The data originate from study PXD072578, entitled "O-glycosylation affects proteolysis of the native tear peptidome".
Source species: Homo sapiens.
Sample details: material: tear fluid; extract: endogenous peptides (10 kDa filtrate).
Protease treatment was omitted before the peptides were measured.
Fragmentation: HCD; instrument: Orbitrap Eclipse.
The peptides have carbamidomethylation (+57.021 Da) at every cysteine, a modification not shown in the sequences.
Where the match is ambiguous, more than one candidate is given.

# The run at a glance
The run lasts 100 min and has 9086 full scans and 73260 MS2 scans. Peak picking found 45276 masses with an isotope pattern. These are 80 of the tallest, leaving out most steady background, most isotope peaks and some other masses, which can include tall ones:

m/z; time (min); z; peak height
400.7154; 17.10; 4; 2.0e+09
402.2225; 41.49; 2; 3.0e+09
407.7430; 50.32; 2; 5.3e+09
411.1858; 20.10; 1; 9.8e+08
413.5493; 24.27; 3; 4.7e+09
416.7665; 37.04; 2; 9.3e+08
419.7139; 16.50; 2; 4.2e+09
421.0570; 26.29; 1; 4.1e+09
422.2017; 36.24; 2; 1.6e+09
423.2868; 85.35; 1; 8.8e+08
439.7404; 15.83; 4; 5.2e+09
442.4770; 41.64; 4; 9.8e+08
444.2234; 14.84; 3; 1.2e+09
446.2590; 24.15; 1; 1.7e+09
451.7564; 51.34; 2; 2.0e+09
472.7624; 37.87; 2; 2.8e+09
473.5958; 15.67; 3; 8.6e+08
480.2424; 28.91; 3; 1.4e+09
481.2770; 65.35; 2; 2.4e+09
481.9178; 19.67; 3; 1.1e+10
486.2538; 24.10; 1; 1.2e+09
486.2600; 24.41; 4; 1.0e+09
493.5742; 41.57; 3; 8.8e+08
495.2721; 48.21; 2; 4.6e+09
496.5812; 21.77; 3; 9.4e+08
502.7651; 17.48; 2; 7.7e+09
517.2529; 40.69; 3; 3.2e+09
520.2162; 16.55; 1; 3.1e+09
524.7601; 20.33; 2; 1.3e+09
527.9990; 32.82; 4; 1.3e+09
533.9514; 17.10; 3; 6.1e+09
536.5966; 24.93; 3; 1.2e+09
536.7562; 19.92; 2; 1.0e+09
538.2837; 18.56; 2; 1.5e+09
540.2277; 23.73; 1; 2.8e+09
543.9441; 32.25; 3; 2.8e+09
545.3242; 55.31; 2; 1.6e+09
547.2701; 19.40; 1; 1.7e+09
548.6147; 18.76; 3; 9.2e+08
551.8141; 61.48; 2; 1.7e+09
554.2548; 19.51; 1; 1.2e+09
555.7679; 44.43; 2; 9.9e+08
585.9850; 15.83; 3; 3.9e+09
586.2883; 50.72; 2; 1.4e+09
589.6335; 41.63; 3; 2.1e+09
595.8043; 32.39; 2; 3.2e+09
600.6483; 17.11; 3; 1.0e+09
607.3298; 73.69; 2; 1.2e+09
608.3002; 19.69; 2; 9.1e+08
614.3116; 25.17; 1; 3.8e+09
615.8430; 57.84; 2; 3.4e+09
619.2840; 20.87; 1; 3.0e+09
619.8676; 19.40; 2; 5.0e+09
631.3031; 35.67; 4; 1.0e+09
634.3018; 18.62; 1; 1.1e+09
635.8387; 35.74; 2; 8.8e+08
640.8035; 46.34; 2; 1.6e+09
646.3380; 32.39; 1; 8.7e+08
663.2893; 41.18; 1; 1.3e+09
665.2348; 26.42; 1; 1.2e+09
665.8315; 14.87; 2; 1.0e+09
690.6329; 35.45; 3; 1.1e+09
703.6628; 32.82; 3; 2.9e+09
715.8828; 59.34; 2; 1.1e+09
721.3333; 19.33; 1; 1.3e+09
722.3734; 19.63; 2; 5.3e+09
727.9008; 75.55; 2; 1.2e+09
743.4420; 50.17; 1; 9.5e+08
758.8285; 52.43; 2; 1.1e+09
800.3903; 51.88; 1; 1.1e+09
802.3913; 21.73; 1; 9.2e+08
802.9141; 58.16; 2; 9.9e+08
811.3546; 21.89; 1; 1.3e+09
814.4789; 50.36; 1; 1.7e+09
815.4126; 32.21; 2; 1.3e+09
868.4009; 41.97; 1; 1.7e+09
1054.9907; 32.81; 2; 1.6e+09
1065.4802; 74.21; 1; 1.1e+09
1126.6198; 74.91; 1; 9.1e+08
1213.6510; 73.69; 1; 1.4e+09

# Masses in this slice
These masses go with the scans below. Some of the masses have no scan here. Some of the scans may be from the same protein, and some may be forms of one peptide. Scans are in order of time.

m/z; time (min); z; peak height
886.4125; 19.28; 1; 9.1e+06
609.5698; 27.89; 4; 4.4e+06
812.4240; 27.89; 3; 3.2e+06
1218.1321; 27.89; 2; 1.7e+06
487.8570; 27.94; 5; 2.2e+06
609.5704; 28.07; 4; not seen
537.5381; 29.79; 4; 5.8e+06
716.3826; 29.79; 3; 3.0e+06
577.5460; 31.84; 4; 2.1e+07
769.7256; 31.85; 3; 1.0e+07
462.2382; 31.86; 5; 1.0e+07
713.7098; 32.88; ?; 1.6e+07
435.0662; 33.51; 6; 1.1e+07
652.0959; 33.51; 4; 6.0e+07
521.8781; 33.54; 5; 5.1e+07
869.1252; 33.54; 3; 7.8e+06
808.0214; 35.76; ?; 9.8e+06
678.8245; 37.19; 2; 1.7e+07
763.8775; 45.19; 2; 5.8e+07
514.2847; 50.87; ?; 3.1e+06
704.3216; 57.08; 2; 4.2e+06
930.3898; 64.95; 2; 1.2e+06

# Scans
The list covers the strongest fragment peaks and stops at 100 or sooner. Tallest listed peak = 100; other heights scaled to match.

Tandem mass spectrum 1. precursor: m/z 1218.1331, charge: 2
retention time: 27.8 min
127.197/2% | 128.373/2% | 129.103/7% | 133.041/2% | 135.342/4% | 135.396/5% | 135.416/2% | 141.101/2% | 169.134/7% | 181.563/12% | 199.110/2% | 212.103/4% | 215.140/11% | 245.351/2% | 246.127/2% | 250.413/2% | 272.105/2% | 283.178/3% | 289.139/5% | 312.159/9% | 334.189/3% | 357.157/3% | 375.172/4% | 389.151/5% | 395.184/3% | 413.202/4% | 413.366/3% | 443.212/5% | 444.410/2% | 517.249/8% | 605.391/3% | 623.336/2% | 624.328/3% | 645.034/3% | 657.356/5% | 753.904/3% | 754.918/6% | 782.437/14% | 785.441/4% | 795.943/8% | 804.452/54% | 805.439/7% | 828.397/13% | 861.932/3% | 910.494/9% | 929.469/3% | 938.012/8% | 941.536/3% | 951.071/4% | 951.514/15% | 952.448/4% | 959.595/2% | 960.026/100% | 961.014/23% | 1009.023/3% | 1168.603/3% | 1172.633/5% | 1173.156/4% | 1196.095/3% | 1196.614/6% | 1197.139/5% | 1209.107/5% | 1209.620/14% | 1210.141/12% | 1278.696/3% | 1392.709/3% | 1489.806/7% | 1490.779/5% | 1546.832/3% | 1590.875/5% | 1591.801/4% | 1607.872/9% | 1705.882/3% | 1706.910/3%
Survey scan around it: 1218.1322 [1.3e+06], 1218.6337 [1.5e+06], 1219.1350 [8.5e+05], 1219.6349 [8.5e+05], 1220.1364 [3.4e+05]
Interpretation: KCLDPVDTPNPTRRKPGKCPV, probability 90%
From: Antileukoproteinase (SLPI, P03973)
Peak assignments:
int. TP: 199.110
int. PN: 212.103
y2: 215.140
b2-NH3: 272.105
int. KPG: 283.178
b2: 289.139
int. DPV: 312.159
y3: 375.172
int. CLD: 389.151
int. PGKC: 443.212
b4: 517.249
y6: 657.356
y7: 785.441
y14-NH3²⁺: 795.943
y14²⁺: 804.452
b7: 828.397
y8: 941.536
y17-NH3²⁺: 951.514
y17²⁺: 960.026
y18-NH3²⁺: 1009.023
p-NH3²⁺: 1209.620
y11-NH3: 1278.696
y13-NH3: 1489.806
y14-NH3: 1590.875
y14: 1607.872
y15-NH3: 1705.882

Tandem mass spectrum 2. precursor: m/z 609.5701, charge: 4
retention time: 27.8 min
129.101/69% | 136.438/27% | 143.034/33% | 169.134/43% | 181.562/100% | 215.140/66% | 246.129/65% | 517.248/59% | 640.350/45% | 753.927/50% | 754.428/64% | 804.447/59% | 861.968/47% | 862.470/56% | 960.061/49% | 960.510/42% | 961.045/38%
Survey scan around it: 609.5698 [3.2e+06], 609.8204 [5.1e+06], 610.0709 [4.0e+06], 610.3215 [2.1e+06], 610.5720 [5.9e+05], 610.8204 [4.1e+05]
The same neutral mass as scan 1, in a different charge state and at about the same time. Shared peaks include scan 1's b4, y2 and y14²⁺.
Interpretation: KCLDPVDTPNPTRRKPGKCPV, probability 90%
From: Antileukoproteinase (SLPI, P03973)
Peak assignments:
y2: 215.140
b4: 517.248
y17³⁺: 640.350
y13²⁺: 753.927
y13²⁺ isotope: 754.428
y14²⁺: 804.447
y15²⁺: 861.968
y15²⁺ isotope: 862.470

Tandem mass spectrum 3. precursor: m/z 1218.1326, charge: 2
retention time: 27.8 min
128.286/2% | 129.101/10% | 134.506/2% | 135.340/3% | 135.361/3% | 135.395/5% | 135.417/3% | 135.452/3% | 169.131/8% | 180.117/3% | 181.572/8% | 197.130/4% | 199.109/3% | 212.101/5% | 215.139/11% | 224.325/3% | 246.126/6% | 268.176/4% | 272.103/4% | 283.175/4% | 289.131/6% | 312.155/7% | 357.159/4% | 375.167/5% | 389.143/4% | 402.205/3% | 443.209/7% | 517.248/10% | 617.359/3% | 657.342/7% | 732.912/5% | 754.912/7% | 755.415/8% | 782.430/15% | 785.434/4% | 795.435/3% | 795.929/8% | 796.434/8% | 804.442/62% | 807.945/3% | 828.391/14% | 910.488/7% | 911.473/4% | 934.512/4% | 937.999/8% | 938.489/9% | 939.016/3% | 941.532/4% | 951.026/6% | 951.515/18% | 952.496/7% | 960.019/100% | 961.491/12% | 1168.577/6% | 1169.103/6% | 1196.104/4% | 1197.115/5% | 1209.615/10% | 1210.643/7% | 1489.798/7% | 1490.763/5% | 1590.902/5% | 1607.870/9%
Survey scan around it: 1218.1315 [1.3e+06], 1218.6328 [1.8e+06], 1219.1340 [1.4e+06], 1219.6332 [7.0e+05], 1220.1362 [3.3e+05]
Same neutral mass as scan 2, at another charge and at about the same time. Recurring here: that scan's b4, y2 and y14²⁺.
Interpretation: KCLDPVDTPNPTRRKPGKCPV, probability 99%
From: Antileukoproteinase (SLPI, P03973)
Peak assignments:
y2-H2O: 197.130
int. TP: 199.109
int. PN: 212.101
y2: 215.139
b2-NH3: 272.103
int. KPG: 283.175
b2: 289.131
int. DPV: 312.155
y3-H2O: 357.159
y3: 375.167
int. PGKC: 443.209
b4: 517.248
y6: 657.342
y7: 785.434
y14-H2O²⁺: 795.435
y14-NH3²⁺: 795.929
y14-NH3²⁺ isotope: 796.434
y14²⁺: 804.442
b7: 828.391
y16²⁺: 911.473
b16²⁺: 938.489
y8: 941.532
y17-H2O²⁺: 951.026
y17-NH3²⁺: 951.515
y17²⁺: 960.019
p-NH3²⁺: 1209.615
y13-NH3: 1489.798
y14: 1607.870

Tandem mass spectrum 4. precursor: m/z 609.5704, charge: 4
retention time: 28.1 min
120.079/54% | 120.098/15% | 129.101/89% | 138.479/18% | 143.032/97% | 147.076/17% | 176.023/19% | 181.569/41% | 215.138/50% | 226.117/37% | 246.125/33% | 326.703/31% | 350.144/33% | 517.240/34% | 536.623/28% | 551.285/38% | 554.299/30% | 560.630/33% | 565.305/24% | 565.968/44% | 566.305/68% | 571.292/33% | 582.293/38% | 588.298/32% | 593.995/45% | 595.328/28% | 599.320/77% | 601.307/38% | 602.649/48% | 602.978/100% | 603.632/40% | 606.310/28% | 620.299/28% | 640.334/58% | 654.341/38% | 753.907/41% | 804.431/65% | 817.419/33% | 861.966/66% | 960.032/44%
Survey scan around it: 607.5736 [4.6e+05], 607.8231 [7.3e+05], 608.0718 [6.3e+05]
The same neutral mass as scan 1, at another charge and at about the same time. Shared peaks include that scan's b4, y2 and y17²⁺.
Interpretation: KCLDPVDTPNPTRRKPGKCPV, probability 90%
From: Antileukoproteinase (SLPI, P03973)
Peak assignments:
y2: 215.138
b4: 517.240
y14³⁺: 536.623
y17³⁺: 640.334
y13²⁺: 753.907
y14²⁺: 804.431
b14-NH3²⁺: 817.419
y15²⁺: 861.966
y17²⁺: 960.032

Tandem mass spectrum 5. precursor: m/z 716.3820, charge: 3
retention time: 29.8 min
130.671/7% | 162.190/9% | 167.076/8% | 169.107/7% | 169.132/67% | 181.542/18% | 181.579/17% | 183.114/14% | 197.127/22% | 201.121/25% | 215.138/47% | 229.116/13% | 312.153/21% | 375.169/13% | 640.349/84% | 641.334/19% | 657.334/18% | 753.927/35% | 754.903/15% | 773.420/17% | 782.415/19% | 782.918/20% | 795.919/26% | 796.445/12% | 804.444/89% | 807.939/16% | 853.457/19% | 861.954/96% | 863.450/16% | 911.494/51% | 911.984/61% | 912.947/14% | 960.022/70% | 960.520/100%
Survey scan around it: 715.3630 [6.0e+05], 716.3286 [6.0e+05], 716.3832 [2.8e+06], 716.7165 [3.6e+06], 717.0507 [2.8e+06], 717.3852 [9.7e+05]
Against scan 3, this peptide measures about 288.13 Da lighter. Shared peaks include that scan's y2, y3, y6, y14²⁺, y16²⁺ and y17²⁺. Moved by the same mass: that scan's b4 to 229.116 (b2 here).
Interpretation: LDPVDTPNPTRRKPGKCPV, probability 90%
From: Antileukoproteinase (SLPI, P03973)
Peak assignments:
y2-H2O: 197.127
a2: 201.121
y2: 215.138
b2: 229.116
int. DPV: 312.153
y3: 375.169
y17³⁺: 640.349
y6: 657.334
y13²⁺: 753.927
y14-NH3²⁺: 795.919
y14²⁺: 804.444
y15-NH3²⁺: 853.457
y15²⁺: 861.954
y16²⁺: 911.494
y17²⁺: 960.022
y17²⁺ isotope: 960.520

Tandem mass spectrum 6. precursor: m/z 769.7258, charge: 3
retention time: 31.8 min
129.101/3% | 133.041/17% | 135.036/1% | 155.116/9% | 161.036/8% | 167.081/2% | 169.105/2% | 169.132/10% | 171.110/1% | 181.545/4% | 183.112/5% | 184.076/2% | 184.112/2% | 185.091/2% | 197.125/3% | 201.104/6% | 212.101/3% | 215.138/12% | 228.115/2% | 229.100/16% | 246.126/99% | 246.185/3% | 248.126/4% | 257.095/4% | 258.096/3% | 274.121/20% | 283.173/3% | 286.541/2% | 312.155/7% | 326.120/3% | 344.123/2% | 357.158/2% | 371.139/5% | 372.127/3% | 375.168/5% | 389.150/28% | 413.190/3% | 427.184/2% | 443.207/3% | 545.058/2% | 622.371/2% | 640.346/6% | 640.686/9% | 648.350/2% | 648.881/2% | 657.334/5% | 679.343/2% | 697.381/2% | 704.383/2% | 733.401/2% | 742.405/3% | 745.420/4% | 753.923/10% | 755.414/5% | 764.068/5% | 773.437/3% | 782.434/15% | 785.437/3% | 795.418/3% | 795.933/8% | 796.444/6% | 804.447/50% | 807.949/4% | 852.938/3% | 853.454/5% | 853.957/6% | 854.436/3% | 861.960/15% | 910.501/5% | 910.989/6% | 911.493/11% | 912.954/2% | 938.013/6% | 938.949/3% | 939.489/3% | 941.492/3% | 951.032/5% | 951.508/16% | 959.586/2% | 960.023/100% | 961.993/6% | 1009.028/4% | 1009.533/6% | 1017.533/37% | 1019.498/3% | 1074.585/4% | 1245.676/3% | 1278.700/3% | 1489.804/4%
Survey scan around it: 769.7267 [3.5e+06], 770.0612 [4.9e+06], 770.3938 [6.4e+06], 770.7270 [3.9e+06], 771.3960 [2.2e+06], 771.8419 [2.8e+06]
Relative to scan 3, this peptide measures about 128.10 Da lighter. Shared peaks include scan 3's y2, y3, y6, y7, y14²⁺, y16²⁺ and y17²⁺. Shifted by that mass: scan 3's b4 to 389.150 (b3 here).
Interpretation: CLDPVDTPNPTRRKPGKCPV, probability 99%
From: Antileukoproteinase (SLPI, P03973)
Peak assignments:
a1: 133.041
y2: 215.138
a2: 246.126
b2: 274.121
int. DPV: 312.155
y3-H2O: 357.158
b3-H2O: 371.139
y3: 375.168
b3: 389.150
int. DPVD: 427.184
int. PGKC: 443.207
y17³⁺: 640.346
y17³⁺ isotope: 640.686
y6: 657.334
y13²⁺: 753.923
y7: 785.437
y14-NH3²⁺: 795.933
y14²⁺: 804.447
y15-NH3²⁺: 853.454
y15-NH3²⁺ isotope: 853.957
y15²⁺: 861.960
y16²⁺: 911.493
y17-NH3²⁺: 951.508
y17²⁺: 960.023
y18-NH3²⁺: 1009.028
y18-NH3²⁺ isotope: 1009.533
y18²⁺: 1017.533
y11-NH3: 1278.700
y13-NH3: 1489.804

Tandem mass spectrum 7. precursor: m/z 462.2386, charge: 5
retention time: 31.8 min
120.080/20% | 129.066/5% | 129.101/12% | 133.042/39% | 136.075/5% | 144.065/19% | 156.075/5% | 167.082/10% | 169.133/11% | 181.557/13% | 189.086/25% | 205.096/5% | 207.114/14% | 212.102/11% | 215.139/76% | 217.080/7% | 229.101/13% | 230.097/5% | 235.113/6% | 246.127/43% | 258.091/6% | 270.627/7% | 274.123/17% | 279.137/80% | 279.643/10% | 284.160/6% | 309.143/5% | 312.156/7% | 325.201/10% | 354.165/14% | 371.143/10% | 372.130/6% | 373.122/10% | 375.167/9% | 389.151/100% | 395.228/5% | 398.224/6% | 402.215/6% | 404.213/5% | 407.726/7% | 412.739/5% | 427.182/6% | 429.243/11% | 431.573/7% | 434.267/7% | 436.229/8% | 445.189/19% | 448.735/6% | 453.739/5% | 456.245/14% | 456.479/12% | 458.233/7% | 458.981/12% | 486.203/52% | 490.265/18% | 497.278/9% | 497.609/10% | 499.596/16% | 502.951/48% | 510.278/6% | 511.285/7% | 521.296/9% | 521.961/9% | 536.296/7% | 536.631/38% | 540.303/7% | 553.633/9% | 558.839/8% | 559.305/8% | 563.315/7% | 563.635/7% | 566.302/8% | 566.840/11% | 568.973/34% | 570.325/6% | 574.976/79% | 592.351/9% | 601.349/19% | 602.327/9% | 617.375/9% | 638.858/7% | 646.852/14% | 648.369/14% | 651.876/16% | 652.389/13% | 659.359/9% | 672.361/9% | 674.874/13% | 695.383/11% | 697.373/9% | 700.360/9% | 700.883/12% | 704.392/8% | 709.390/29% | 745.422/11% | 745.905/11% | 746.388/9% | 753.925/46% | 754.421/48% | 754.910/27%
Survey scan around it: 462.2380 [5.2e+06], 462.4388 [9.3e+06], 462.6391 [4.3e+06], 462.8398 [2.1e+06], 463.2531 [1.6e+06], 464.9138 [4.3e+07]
The same neutral mass as scan 6, in a different charge state and at about the same time. Shared peaks include scan 6's b2, b3, y2, y3 and y13²⁺.
Interpretation: CLDPVDTPNPTRRKPGKCPV, probability 90%
From: Antileukoproteinase (SLPI, P03973)
Peak assignments:
a1: 133.042
y2: 215.139
a2: 246.127
b2: 274.123
int. DPV: 312.156
b3-H2O: 371.143
y3: 375.167
b3: 389.151
int. DPVD: 427.182
b4: 486.203
y13³⁺: 502.951
y14³⁺: 536.631
int. PNPTR: 566.302
y15³⁺: 574.976
y11²⁺: 648.369
y13²⁺: 753.925
y13²⁺ isotope: 754.421

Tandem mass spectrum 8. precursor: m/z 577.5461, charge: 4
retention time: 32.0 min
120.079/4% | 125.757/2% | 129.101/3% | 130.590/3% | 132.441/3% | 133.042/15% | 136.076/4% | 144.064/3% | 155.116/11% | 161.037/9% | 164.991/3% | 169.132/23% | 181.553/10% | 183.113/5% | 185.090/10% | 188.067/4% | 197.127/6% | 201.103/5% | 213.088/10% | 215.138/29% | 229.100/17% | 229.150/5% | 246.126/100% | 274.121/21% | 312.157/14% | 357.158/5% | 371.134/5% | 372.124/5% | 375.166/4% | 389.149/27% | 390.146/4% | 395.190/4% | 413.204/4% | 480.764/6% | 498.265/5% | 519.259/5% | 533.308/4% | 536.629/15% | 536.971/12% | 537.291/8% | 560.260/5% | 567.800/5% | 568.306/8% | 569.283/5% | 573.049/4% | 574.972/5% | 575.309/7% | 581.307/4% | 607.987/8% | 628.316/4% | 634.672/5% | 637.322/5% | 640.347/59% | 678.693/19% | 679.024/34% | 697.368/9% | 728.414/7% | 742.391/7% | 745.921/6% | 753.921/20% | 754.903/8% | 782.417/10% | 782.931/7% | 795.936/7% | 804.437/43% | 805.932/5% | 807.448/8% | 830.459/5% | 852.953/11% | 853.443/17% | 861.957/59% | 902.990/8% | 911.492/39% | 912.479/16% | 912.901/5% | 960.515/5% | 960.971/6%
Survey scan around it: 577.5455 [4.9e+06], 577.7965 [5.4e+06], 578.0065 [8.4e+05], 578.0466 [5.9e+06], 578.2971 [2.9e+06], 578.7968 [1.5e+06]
The same neutral mass as scan 6, at another charge and at about the same time. The peaks in common include that scan's b3, y2, y3, y13²⁺, y14²⁺, y15²⁺, y16²⁺ and y17³⁺.
Interpretation: CLDPVDTPNPTRRKPGKCPV, probability 90%
From: Antileukoproteinase (SLPI, P03973)
Peak assignments:
a1: 133.042
int. DP-CO: 185.090
y2-H2O: 197.127
int. DP: 213.088
y2: 215.138
a2: 246.126
b2: 274.121
int. DPV: 312.157
y3-H2O: 357.158
b3-H2O: 371.134
y3: 375.166
b3: 389.149
int. PVDT: 413.204
y14³⁺: 536.629
p-H2O⁴⁺: 573.049
y15³⁺: 574.972
y15³⁺ isotope: 575.309
y16³⁺: 607.987
y17³⁺: 640.347
y18³⁺: 678.693
y18³⁺ isotope: 679.024
y13²⁺: 753.921
y14-NH3²⁺: 795.936
y14²⁺: 804.437
y15-H2O²⁺: 852.953
y15-NH3²⁺: 853.443
y15²⁺: 861.957
y16-NH3²⁺: 902.990
y16²⁺: 911.492

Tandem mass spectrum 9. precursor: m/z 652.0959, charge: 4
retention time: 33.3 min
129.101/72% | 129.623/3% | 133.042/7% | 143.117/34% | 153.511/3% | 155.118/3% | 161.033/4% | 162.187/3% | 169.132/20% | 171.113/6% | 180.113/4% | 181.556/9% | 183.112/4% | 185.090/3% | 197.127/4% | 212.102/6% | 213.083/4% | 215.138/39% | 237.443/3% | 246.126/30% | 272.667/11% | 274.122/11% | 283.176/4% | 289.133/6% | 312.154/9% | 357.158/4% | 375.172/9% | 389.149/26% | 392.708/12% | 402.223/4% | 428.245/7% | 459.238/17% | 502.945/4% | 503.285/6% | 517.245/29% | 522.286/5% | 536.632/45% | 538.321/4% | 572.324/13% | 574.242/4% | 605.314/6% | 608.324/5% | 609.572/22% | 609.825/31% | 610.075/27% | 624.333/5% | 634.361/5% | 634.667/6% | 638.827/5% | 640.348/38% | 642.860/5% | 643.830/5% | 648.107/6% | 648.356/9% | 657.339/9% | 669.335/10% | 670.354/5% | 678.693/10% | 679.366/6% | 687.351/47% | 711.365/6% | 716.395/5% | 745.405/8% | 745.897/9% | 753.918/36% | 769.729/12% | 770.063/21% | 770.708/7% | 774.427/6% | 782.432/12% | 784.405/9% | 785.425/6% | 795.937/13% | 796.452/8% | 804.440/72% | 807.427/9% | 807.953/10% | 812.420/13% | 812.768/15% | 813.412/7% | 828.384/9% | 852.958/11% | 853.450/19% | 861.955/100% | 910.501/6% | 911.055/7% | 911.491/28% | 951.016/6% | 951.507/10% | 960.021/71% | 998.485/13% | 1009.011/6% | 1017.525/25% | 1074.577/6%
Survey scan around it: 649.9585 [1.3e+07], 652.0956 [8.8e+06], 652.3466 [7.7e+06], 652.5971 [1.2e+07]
Against scan 4, the neutral mass is about 170.10 Da heavier. Recurring here: that scan's y2, y13²⁺, y14²⁺, y14³⁺, y15²⁺, y17²⁺ and y17³⁺. Moved by the same mass: scan 4's b4 to 687.351 (b6 here).
Interpretation: GIKCLDPVDTPNPTRRKPGKCPV, probability 99%
From: Antileukoproteinase (SLPI, P03973)
Peak assignments:
Imm-C(cam): 133.042
a2: 143.117
b2: 171.113
y2-H2O: 197.127
int. PN: 212.102
y2: 215.138
int. CL-CO: 246.126
int. CL: 274.122
int. KPG: 283.176
int. KC: 289.133
int. DPV: 312.154
y3-H2O: 357.158
y3: 375.172
int. CLD: 389.149
b7²⁺: 392.708
b4: 459.238
y13³⁺: 502.945
int. KCLD: 517.245
y14³⁺: 536.632
b5: 572.324
y21⁴⁺: 609.572
y21⁴⁺ isotope: 609.825
y21⁴⁺ 2nd isotope: 610.075
y17³⁺: 640.348
y6: 657.339
b6-H2O: 669.335
y18³⁺: 678.693
b6: 687.351
y19³⁺: 716.395
y13-NH3²⁺: 745.405
y13²⁺: 753.918
y20³⁺: 769.729
y20³⁺ isotope: 770.063
b7: 784.405
y7: 785.425
y14-NH3²⁺: 795.937
y14²⁺: 804.440
y21³⁺: 812.420
y15-H2O²⁺: 852.958
y15-NH3²⁺: 853.450
y15²⁺: 861.955
y16²⁺: 911.491
y17-H2O²⁺: 951.016
y17-NH3²⁺: 951.507
y17²⁺: 960.021
b9: 998.485
y18-NH3²⁺: 1009.011
y18²⁺: 1017.525

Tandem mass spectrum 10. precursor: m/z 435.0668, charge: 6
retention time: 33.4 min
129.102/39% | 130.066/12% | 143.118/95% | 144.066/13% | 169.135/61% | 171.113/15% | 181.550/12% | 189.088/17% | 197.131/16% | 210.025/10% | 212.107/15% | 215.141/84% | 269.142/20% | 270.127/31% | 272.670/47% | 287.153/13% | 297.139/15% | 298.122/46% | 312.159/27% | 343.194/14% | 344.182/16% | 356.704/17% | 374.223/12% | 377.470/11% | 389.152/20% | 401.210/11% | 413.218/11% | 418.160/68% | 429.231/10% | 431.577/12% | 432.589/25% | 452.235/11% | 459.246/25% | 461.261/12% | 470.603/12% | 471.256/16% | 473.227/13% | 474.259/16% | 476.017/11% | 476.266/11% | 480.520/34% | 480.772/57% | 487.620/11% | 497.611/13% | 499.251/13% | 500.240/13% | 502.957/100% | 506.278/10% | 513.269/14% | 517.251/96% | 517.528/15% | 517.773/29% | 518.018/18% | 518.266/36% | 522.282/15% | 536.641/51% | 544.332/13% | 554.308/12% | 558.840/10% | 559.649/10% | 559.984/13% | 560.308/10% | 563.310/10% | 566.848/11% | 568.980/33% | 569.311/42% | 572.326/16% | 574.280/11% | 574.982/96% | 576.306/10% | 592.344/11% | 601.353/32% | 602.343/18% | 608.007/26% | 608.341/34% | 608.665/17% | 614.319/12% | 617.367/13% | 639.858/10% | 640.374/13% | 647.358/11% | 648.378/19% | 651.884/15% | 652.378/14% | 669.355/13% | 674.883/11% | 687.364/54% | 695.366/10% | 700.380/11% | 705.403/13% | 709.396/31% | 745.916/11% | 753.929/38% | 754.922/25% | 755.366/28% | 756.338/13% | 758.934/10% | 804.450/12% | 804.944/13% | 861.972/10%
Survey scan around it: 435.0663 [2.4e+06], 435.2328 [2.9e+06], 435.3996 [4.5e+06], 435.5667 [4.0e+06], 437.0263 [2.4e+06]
Same neutral mass as scan 9, at another charge and at about the same time. Shared peaks include scan 9's b5, b6, y2, y13²⁺, y13³⁺, y14²⁺, y14³⁺ and y15²⁺.
Interpretation: GIKCLDPVDTPNPTRRKPGKCPV, probability 99%
From: Antileukoproteinase (SLPI, P03973)
Peak assignments:
a2: 143.118
b2: 171.113
y2-H2O: 197.131
y2: 215.141
int. DPV: 312.159
b6²⁺: 344.182
int. CLD: 389.152
y11³⁺: 432.589
b4: 459.246
y12³⁺: 470.603
y13³⁺: 502.957
int. KCLD: 517.251
y14³⁺: 536.641
a5: 544.332
b5-H2O: 554.308
b5: 572.326
y15³⁺: 574.982
y16³⁺: 608.007
y16³⁺ isotope: 608.341
y11-NH3²⁺: 639.858
y11²⁺: 648.378
b6-H2O: 669.355
b6: 687.364
b13-H2O²⁺: 695.366
y12²⁺: 705.403
y13²⁺: 753.929
y14²⁺: 804.450
y15²⁺: 861.972

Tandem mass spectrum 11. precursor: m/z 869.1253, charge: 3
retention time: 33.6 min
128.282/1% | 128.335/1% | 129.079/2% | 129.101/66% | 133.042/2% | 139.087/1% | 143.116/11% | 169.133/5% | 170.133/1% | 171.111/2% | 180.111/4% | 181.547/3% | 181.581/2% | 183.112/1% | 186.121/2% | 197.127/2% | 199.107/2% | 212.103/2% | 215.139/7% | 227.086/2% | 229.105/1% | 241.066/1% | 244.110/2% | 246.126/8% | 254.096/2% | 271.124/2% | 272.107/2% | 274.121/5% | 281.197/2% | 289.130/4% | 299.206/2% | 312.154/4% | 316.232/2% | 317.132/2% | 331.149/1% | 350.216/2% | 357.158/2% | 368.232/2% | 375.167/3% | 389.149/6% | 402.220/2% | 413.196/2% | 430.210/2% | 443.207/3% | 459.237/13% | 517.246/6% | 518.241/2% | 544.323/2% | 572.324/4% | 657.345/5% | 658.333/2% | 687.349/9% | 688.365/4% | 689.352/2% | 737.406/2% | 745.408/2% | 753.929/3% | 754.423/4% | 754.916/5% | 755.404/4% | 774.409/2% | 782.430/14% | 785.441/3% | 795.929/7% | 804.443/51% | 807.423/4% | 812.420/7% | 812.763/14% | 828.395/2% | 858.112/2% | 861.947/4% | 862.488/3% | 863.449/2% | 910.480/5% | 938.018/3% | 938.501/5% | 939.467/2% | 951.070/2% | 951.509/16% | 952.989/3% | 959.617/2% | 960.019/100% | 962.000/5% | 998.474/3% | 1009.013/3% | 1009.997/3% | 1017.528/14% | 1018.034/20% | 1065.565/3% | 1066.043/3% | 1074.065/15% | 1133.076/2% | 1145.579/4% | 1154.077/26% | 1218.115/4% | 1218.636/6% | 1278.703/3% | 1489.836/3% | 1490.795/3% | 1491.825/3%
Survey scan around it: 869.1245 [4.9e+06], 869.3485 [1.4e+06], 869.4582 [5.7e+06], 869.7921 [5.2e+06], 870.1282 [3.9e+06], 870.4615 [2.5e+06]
Same neutral mass as scan 9, in a different charge state and at about the same time. Shared peaks include that scan's y6, y7, y13²⁺, y14²⁺, y15²⁺, y17²⁺, y18²⁺ and y21³⁺.
Interpretation: GIKCLDPVDTPNPTRRKPGKCPV, probability 99%
From: Antileukoproteinase (SLPI, P03973)
Peak assignments:
Imm-C(cam): 133.042
a2: 143.116
b2: 171.111
y2-H2O: 197.127
int. TP: 199.107
int. PN: 212.103
y2: 215.139
int. CL-CO: 246.126
int. CL: 274.121
b3-H2O: 281.197
int. KC: 289.130
b3: 299.206
int. DPV: 312.154
y3-H2O: 357.158
y3: 375.167
int. CLD: 389.149
int. PGKC: 443.207
b4: 459.237
int. KCLD: 517.246
a5: 544.323
b5: 572.324
y6: 657.345
b6: 687.349
y13-NH3²⁺: 745.408
y13²⁺: 753.929
y7: 785.441
y14-NH3²⁺: 795.929
y14²⁺: 804.443
y21³⁺: 812.420
y15²⁺: 861.947
p-NH3³⁺: 863.449
y17-NH3²⁺: 951.509
y17²⁺: 960.019
y18-NH3²⁺: 1009.013
y18²⁺: 1017.528
y18²⁺ isotope: 1018.034
y19-NH3²⁺: 1065.565
y19²⁺: 1074.065
y20-NH3²⁺: 1145.579
y20²⁺: 1154.077
y21²⁺: 1218.115
y11-NH3: 1278.703

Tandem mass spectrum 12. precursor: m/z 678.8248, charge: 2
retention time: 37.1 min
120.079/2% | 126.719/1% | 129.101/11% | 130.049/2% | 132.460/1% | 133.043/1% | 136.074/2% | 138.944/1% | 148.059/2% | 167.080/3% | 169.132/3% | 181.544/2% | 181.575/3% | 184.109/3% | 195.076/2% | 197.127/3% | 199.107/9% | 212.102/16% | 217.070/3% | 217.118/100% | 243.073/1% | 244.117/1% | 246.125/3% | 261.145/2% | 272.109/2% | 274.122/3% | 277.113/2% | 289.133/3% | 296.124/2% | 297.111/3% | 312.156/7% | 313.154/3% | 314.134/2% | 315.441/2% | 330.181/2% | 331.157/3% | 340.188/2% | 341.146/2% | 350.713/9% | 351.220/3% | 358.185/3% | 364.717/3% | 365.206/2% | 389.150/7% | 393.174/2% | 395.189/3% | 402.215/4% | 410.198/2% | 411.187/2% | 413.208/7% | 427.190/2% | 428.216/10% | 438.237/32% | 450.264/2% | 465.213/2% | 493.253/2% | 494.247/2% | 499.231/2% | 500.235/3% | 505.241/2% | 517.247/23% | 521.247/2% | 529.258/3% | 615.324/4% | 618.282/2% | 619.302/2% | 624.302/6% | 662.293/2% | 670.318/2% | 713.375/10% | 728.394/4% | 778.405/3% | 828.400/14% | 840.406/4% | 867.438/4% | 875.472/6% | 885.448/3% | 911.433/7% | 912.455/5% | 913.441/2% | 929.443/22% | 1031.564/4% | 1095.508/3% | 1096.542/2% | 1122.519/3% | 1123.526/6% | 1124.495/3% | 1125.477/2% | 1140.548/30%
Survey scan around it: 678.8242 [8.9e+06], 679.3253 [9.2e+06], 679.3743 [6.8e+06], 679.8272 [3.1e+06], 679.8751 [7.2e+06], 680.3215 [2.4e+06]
Relative to scan 3, this peptide measures about 1078.62 Da lighter. The peaks in common include scan 3's b2, b4 and b7. Moved by the same mass: that scan's y14 to 529.258 (y5 here).
Interpretation: KCLDPVDTPNPT, probability 99%
From: Antileukoproteinase (SLPI, P03973)
Peak assignments:
Imm-C(cam): 133.043
int. PV-CO: 169.132
int. PN-CO: 184.109
int. PV: 197.127
y2-H2O: 199.107
int. PN: 212.102
y2: 217.118
b2-NH3: 272.109
int. CL: 274.122
b2: 289.133
int. DPV: 312.156
y3-H2O: 313.154
y3-NH3: 314.134
y3: 331.157
int. CLD: 389.150
b3: 402.215
y4-H2O: 410.198
y4-NH3: 411.187
y4: 428.216
b4-H2O: 499.231
b9-NH3²⁺: 505.241
b4: 517.247
y5: 529.258
b11²⁺: 619.302
int. PVDTPN: 624.302
p-NH3²⁺: 670.318
b6: 713.375
b7: 828.400
y8: 840.406
b8-H2O: 911.433
b8: 929.443
b10-H2O: 1122.519
b10-NH3: 1123.526
b10: 1140.548

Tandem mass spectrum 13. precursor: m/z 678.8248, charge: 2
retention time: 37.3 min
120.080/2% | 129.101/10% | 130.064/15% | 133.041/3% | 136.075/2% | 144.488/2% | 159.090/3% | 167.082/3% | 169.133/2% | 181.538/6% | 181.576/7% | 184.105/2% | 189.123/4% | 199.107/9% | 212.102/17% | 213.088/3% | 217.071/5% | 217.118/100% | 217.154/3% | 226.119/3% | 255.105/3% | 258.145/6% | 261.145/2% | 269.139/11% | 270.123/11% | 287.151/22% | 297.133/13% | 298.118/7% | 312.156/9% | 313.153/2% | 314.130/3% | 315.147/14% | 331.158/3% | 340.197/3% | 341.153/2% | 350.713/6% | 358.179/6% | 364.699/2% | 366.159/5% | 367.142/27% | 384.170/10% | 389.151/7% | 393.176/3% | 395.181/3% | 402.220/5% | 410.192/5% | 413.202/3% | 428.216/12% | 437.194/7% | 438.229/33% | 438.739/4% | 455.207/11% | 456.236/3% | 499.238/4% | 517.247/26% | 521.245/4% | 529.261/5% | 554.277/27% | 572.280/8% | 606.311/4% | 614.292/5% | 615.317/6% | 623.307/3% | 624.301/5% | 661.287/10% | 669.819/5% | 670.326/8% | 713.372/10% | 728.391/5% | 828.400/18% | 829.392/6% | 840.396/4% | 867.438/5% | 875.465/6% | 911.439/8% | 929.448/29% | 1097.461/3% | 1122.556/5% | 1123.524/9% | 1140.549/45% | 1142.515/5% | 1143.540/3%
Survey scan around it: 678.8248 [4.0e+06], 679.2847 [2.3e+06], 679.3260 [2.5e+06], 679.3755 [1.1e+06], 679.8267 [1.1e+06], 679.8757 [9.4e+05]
Same precursor as scan 12 and at about the same time. The peaks in common include scan 12's b7, b8, b10, y2, y3, y4, y5 and y8.
Interpretation: KCLDPVDTPNPT, probability 99%
From: Antileukoproteinase (SLPI, P03973)
Peak assignments:
y2-H2O: 199.107
int. PN: 212.102
int. DP: 213.088
y2: 217.118
int. DPV: 312.156
y3-H2O: 313.153
y3-NH3: 314.130
y3: 331.158
int. CLD: 389.151
b3: 402.220
int. PVDT: 413.202
y4: 428.216
b4-H2O: 499.238
b4: 517.247
y5: 529.261
b5: 614.292
int. PVDTPN: 624.301
p-H2O²⁺: 669.819
p-NH3²⁺: 670.326
b6: 713.372
b7: 828.400
y8: 840.396
b8-H2O: 911.439
b8: 929.448
b10-NH3: 1123.524
b10: 1140.549

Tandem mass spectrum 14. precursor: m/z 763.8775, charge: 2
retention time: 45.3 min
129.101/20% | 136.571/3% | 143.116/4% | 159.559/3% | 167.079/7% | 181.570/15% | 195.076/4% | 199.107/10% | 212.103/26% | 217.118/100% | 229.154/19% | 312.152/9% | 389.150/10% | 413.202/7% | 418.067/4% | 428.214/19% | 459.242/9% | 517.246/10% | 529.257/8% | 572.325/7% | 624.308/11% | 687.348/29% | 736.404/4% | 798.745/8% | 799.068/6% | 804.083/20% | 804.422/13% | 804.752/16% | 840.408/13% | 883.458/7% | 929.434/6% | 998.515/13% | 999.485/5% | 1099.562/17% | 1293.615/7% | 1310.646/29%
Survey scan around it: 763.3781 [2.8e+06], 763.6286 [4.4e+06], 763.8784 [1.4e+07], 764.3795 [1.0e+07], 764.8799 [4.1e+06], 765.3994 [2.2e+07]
Against scan 12, this peptide measures about 170.11 Da heavier. The peaks in common include scan 12's y2, y4, y5 and y8. Moved by the same mass: that scan's b2 to 459.242 (b4 here), b3 to 572.325 (b5 here), b4 to 687.348 (b6 here), b7 to 998.515 (b9 here), b8 to 1099.562 (b10 here).
Interpretation: GIKCLDPVDTPNPT, probability 99%
From: Antileukoproteinase (SLPI, P03973)
Peak assignments:
a2: 143.116
y2-H2O: 199.107
int. PN: 212.103
y2: 217.118
int. CLD: 389.150
int. PVDT: 413.202
y4: 428.214
b4: 459.242
int. KCLD: 517.246
y5: 529.257
b5: 572.325
b6: 687.348
y8: 840.408
b8: 883.458
b9: 998.515
b10: 1099.562
b12-NH3: 1293.615
b12: 1310.646

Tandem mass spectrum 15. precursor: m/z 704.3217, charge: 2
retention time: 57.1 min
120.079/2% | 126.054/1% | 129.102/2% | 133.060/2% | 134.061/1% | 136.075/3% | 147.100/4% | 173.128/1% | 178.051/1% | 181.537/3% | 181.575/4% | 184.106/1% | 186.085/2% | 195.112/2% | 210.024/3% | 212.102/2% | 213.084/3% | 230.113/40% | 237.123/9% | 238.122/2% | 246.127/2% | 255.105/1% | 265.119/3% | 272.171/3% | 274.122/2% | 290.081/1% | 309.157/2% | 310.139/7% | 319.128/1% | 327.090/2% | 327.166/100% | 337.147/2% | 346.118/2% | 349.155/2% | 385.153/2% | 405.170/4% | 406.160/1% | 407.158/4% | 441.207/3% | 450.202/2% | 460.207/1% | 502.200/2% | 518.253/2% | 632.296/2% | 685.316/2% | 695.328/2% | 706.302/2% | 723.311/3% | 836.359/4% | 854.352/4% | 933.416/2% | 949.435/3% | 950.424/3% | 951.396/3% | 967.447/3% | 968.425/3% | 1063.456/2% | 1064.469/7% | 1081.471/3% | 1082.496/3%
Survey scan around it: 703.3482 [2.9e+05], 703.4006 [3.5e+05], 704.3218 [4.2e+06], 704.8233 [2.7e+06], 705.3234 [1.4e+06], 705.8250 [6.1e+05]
Interpretation: TYGQCLMLNPPN, probability 99%
From: Antileukoproteinase (SLPI, P03973)
Peak assignments:
y1: 133.060
Imm-Y: 136.075
int. GQ: 186.085
int. PP: 195.112
y2-H2O: 212.102
y2-NH3: 213.084
y2: 230.113
a2: 237.123
int. CL-CO: 246.127
b2: 265.119
int. CL: 274.122
y3-H2O: 309.157
y3-NH3: 310.139
y3: 327.166
int. GQC: 346.118
y4: 441.207
b4: 450.202
p-H2O²⁺: 695.328
b6: 723.311
b7: 854.352
b8-H2O: 949.435
b8-NH3: 950.424
b8: 967.447
b9-H2O: 1063.456
b9-NH3: 1064.469
b9: 1081.471

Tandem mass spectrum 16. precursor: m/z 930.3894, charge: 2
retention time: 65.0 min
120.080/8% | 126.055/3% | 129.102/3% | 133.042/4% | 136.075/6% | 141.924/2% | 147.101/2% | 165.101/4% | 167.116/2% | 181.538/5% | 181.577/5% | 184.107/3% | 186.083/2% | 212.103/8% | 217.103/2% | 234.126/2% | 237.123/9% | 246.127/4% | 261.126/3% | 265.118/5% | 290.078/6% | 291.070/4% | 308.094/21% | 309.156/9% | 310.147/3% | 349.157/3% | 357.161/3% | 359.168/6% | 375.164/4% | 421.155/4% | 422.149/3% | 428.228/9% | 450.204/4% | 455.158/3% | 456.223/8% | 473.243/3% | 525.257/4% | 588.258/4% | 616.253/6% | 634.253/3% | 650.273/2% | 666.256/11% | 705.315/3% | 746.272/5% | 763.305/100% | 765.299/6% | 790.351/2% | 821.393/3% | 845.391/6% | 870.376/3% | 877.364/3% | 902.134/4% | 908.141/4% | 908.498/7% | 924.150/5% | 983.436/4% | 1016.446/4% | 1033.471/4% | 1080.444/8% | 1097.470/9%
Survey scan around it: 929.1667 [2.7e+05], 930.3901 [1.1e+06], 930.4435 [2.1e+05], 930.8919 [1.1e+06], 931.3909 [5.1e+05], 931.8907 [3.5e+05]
Interpretation: TYGQCLM[+15.9949]LNPPNFCE, probability 99%
From: Antileukoproteinase (SLPI, P03973)
Peak assignments:
Imm-F: 120.080
Imm-C(cam): 133.042
Imm-Y: 136.075
int. NP-CO: 184.107
int. NP: 212.103
a2: 237.123
int. LM[+15.9949]: 261.126
b2: 265.118
y2-H2O: 290.078
y2: 308.094
int. NPP: 309.156
int. CLM[+15.9949]: 421.155
int. NFC: 422.149
b4: 450.204
y3: 455.158
int. PPNF: 456.223
int. PPNFC: 616.253
y5: 666.256
b6-H2O: 705.315
y6-NH3: 746.272
y6: 763.305
y7: 877.364
b8: 983.436
b9-NH3: 1080.444
b9: 1097.470

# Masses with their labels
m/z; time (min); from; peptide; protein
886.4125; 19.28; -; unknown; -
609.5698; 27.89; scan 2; KCLDPVDTPNPTRRKPGKCPV; SLPI
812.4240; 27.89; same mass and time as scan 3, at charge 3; KCLDPVDTPNPTRRKPGKCPV; SLPI
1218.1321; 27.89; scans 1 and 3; KCLDPVDTPNPTRRKPGKCPV; SLPI
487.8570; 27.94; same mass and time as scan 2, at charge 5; KCLDPVDTPNPTRRKPGKCPV; SLPI
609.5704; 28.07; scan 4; KCLDPVDTPNPTRRKPGKCPV; SLPI
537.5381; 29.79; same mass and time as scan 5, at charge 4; LDPVDTPNPTRRKPGKCPV; SLPI
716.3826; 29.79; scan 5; LDPVDTPNPTRRKPGKCPV; SLPI
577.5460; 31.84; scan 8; CLDPVDTPNPTRRKPGKCPV; SLPI
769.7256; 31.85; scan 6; CLDPVDTPNPTRRKPGKCPV; SLPI
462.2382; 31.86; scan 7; CLDPVDTPNPTRRKPGKCPV; SLPI
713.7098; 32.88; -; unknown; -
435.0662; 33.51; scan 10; GIKCLDPVDTPNPTRRKPGKCPV; SLPI
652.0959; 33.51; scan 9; GIKCLDPVDTPNPTRRKPGKCPV; SLPI
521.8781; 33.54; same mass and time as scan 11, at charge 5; GIKCLDPVDTPNPTRRKPGKCPV; SLPI
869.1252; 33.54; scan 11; GIKCLDPVDTPNPTRRKPGKCPV; SLPI
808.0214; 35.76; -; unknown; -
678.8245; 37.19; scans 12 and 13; KCLDPVDTPNPT; SLPI
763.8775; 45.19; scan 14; GIKCLDPVDTPNPT; SLPI
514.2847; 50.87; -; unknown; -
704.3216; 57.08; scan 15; TYGQCLMLNPPN; SLPI
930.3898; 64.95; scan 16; TYGQCLM[+15.9949]LNPPNFCE; SLPI

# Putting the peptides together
- Scans 1, 2, 3, 4, 5, 6, 7, 8, 9, 10, 11, 12, 13, 14, 15 and 16: 8 peptides of Antileukoproteinase (SLPI, P03973). These scans cover residues 69-106 of its 132 residues.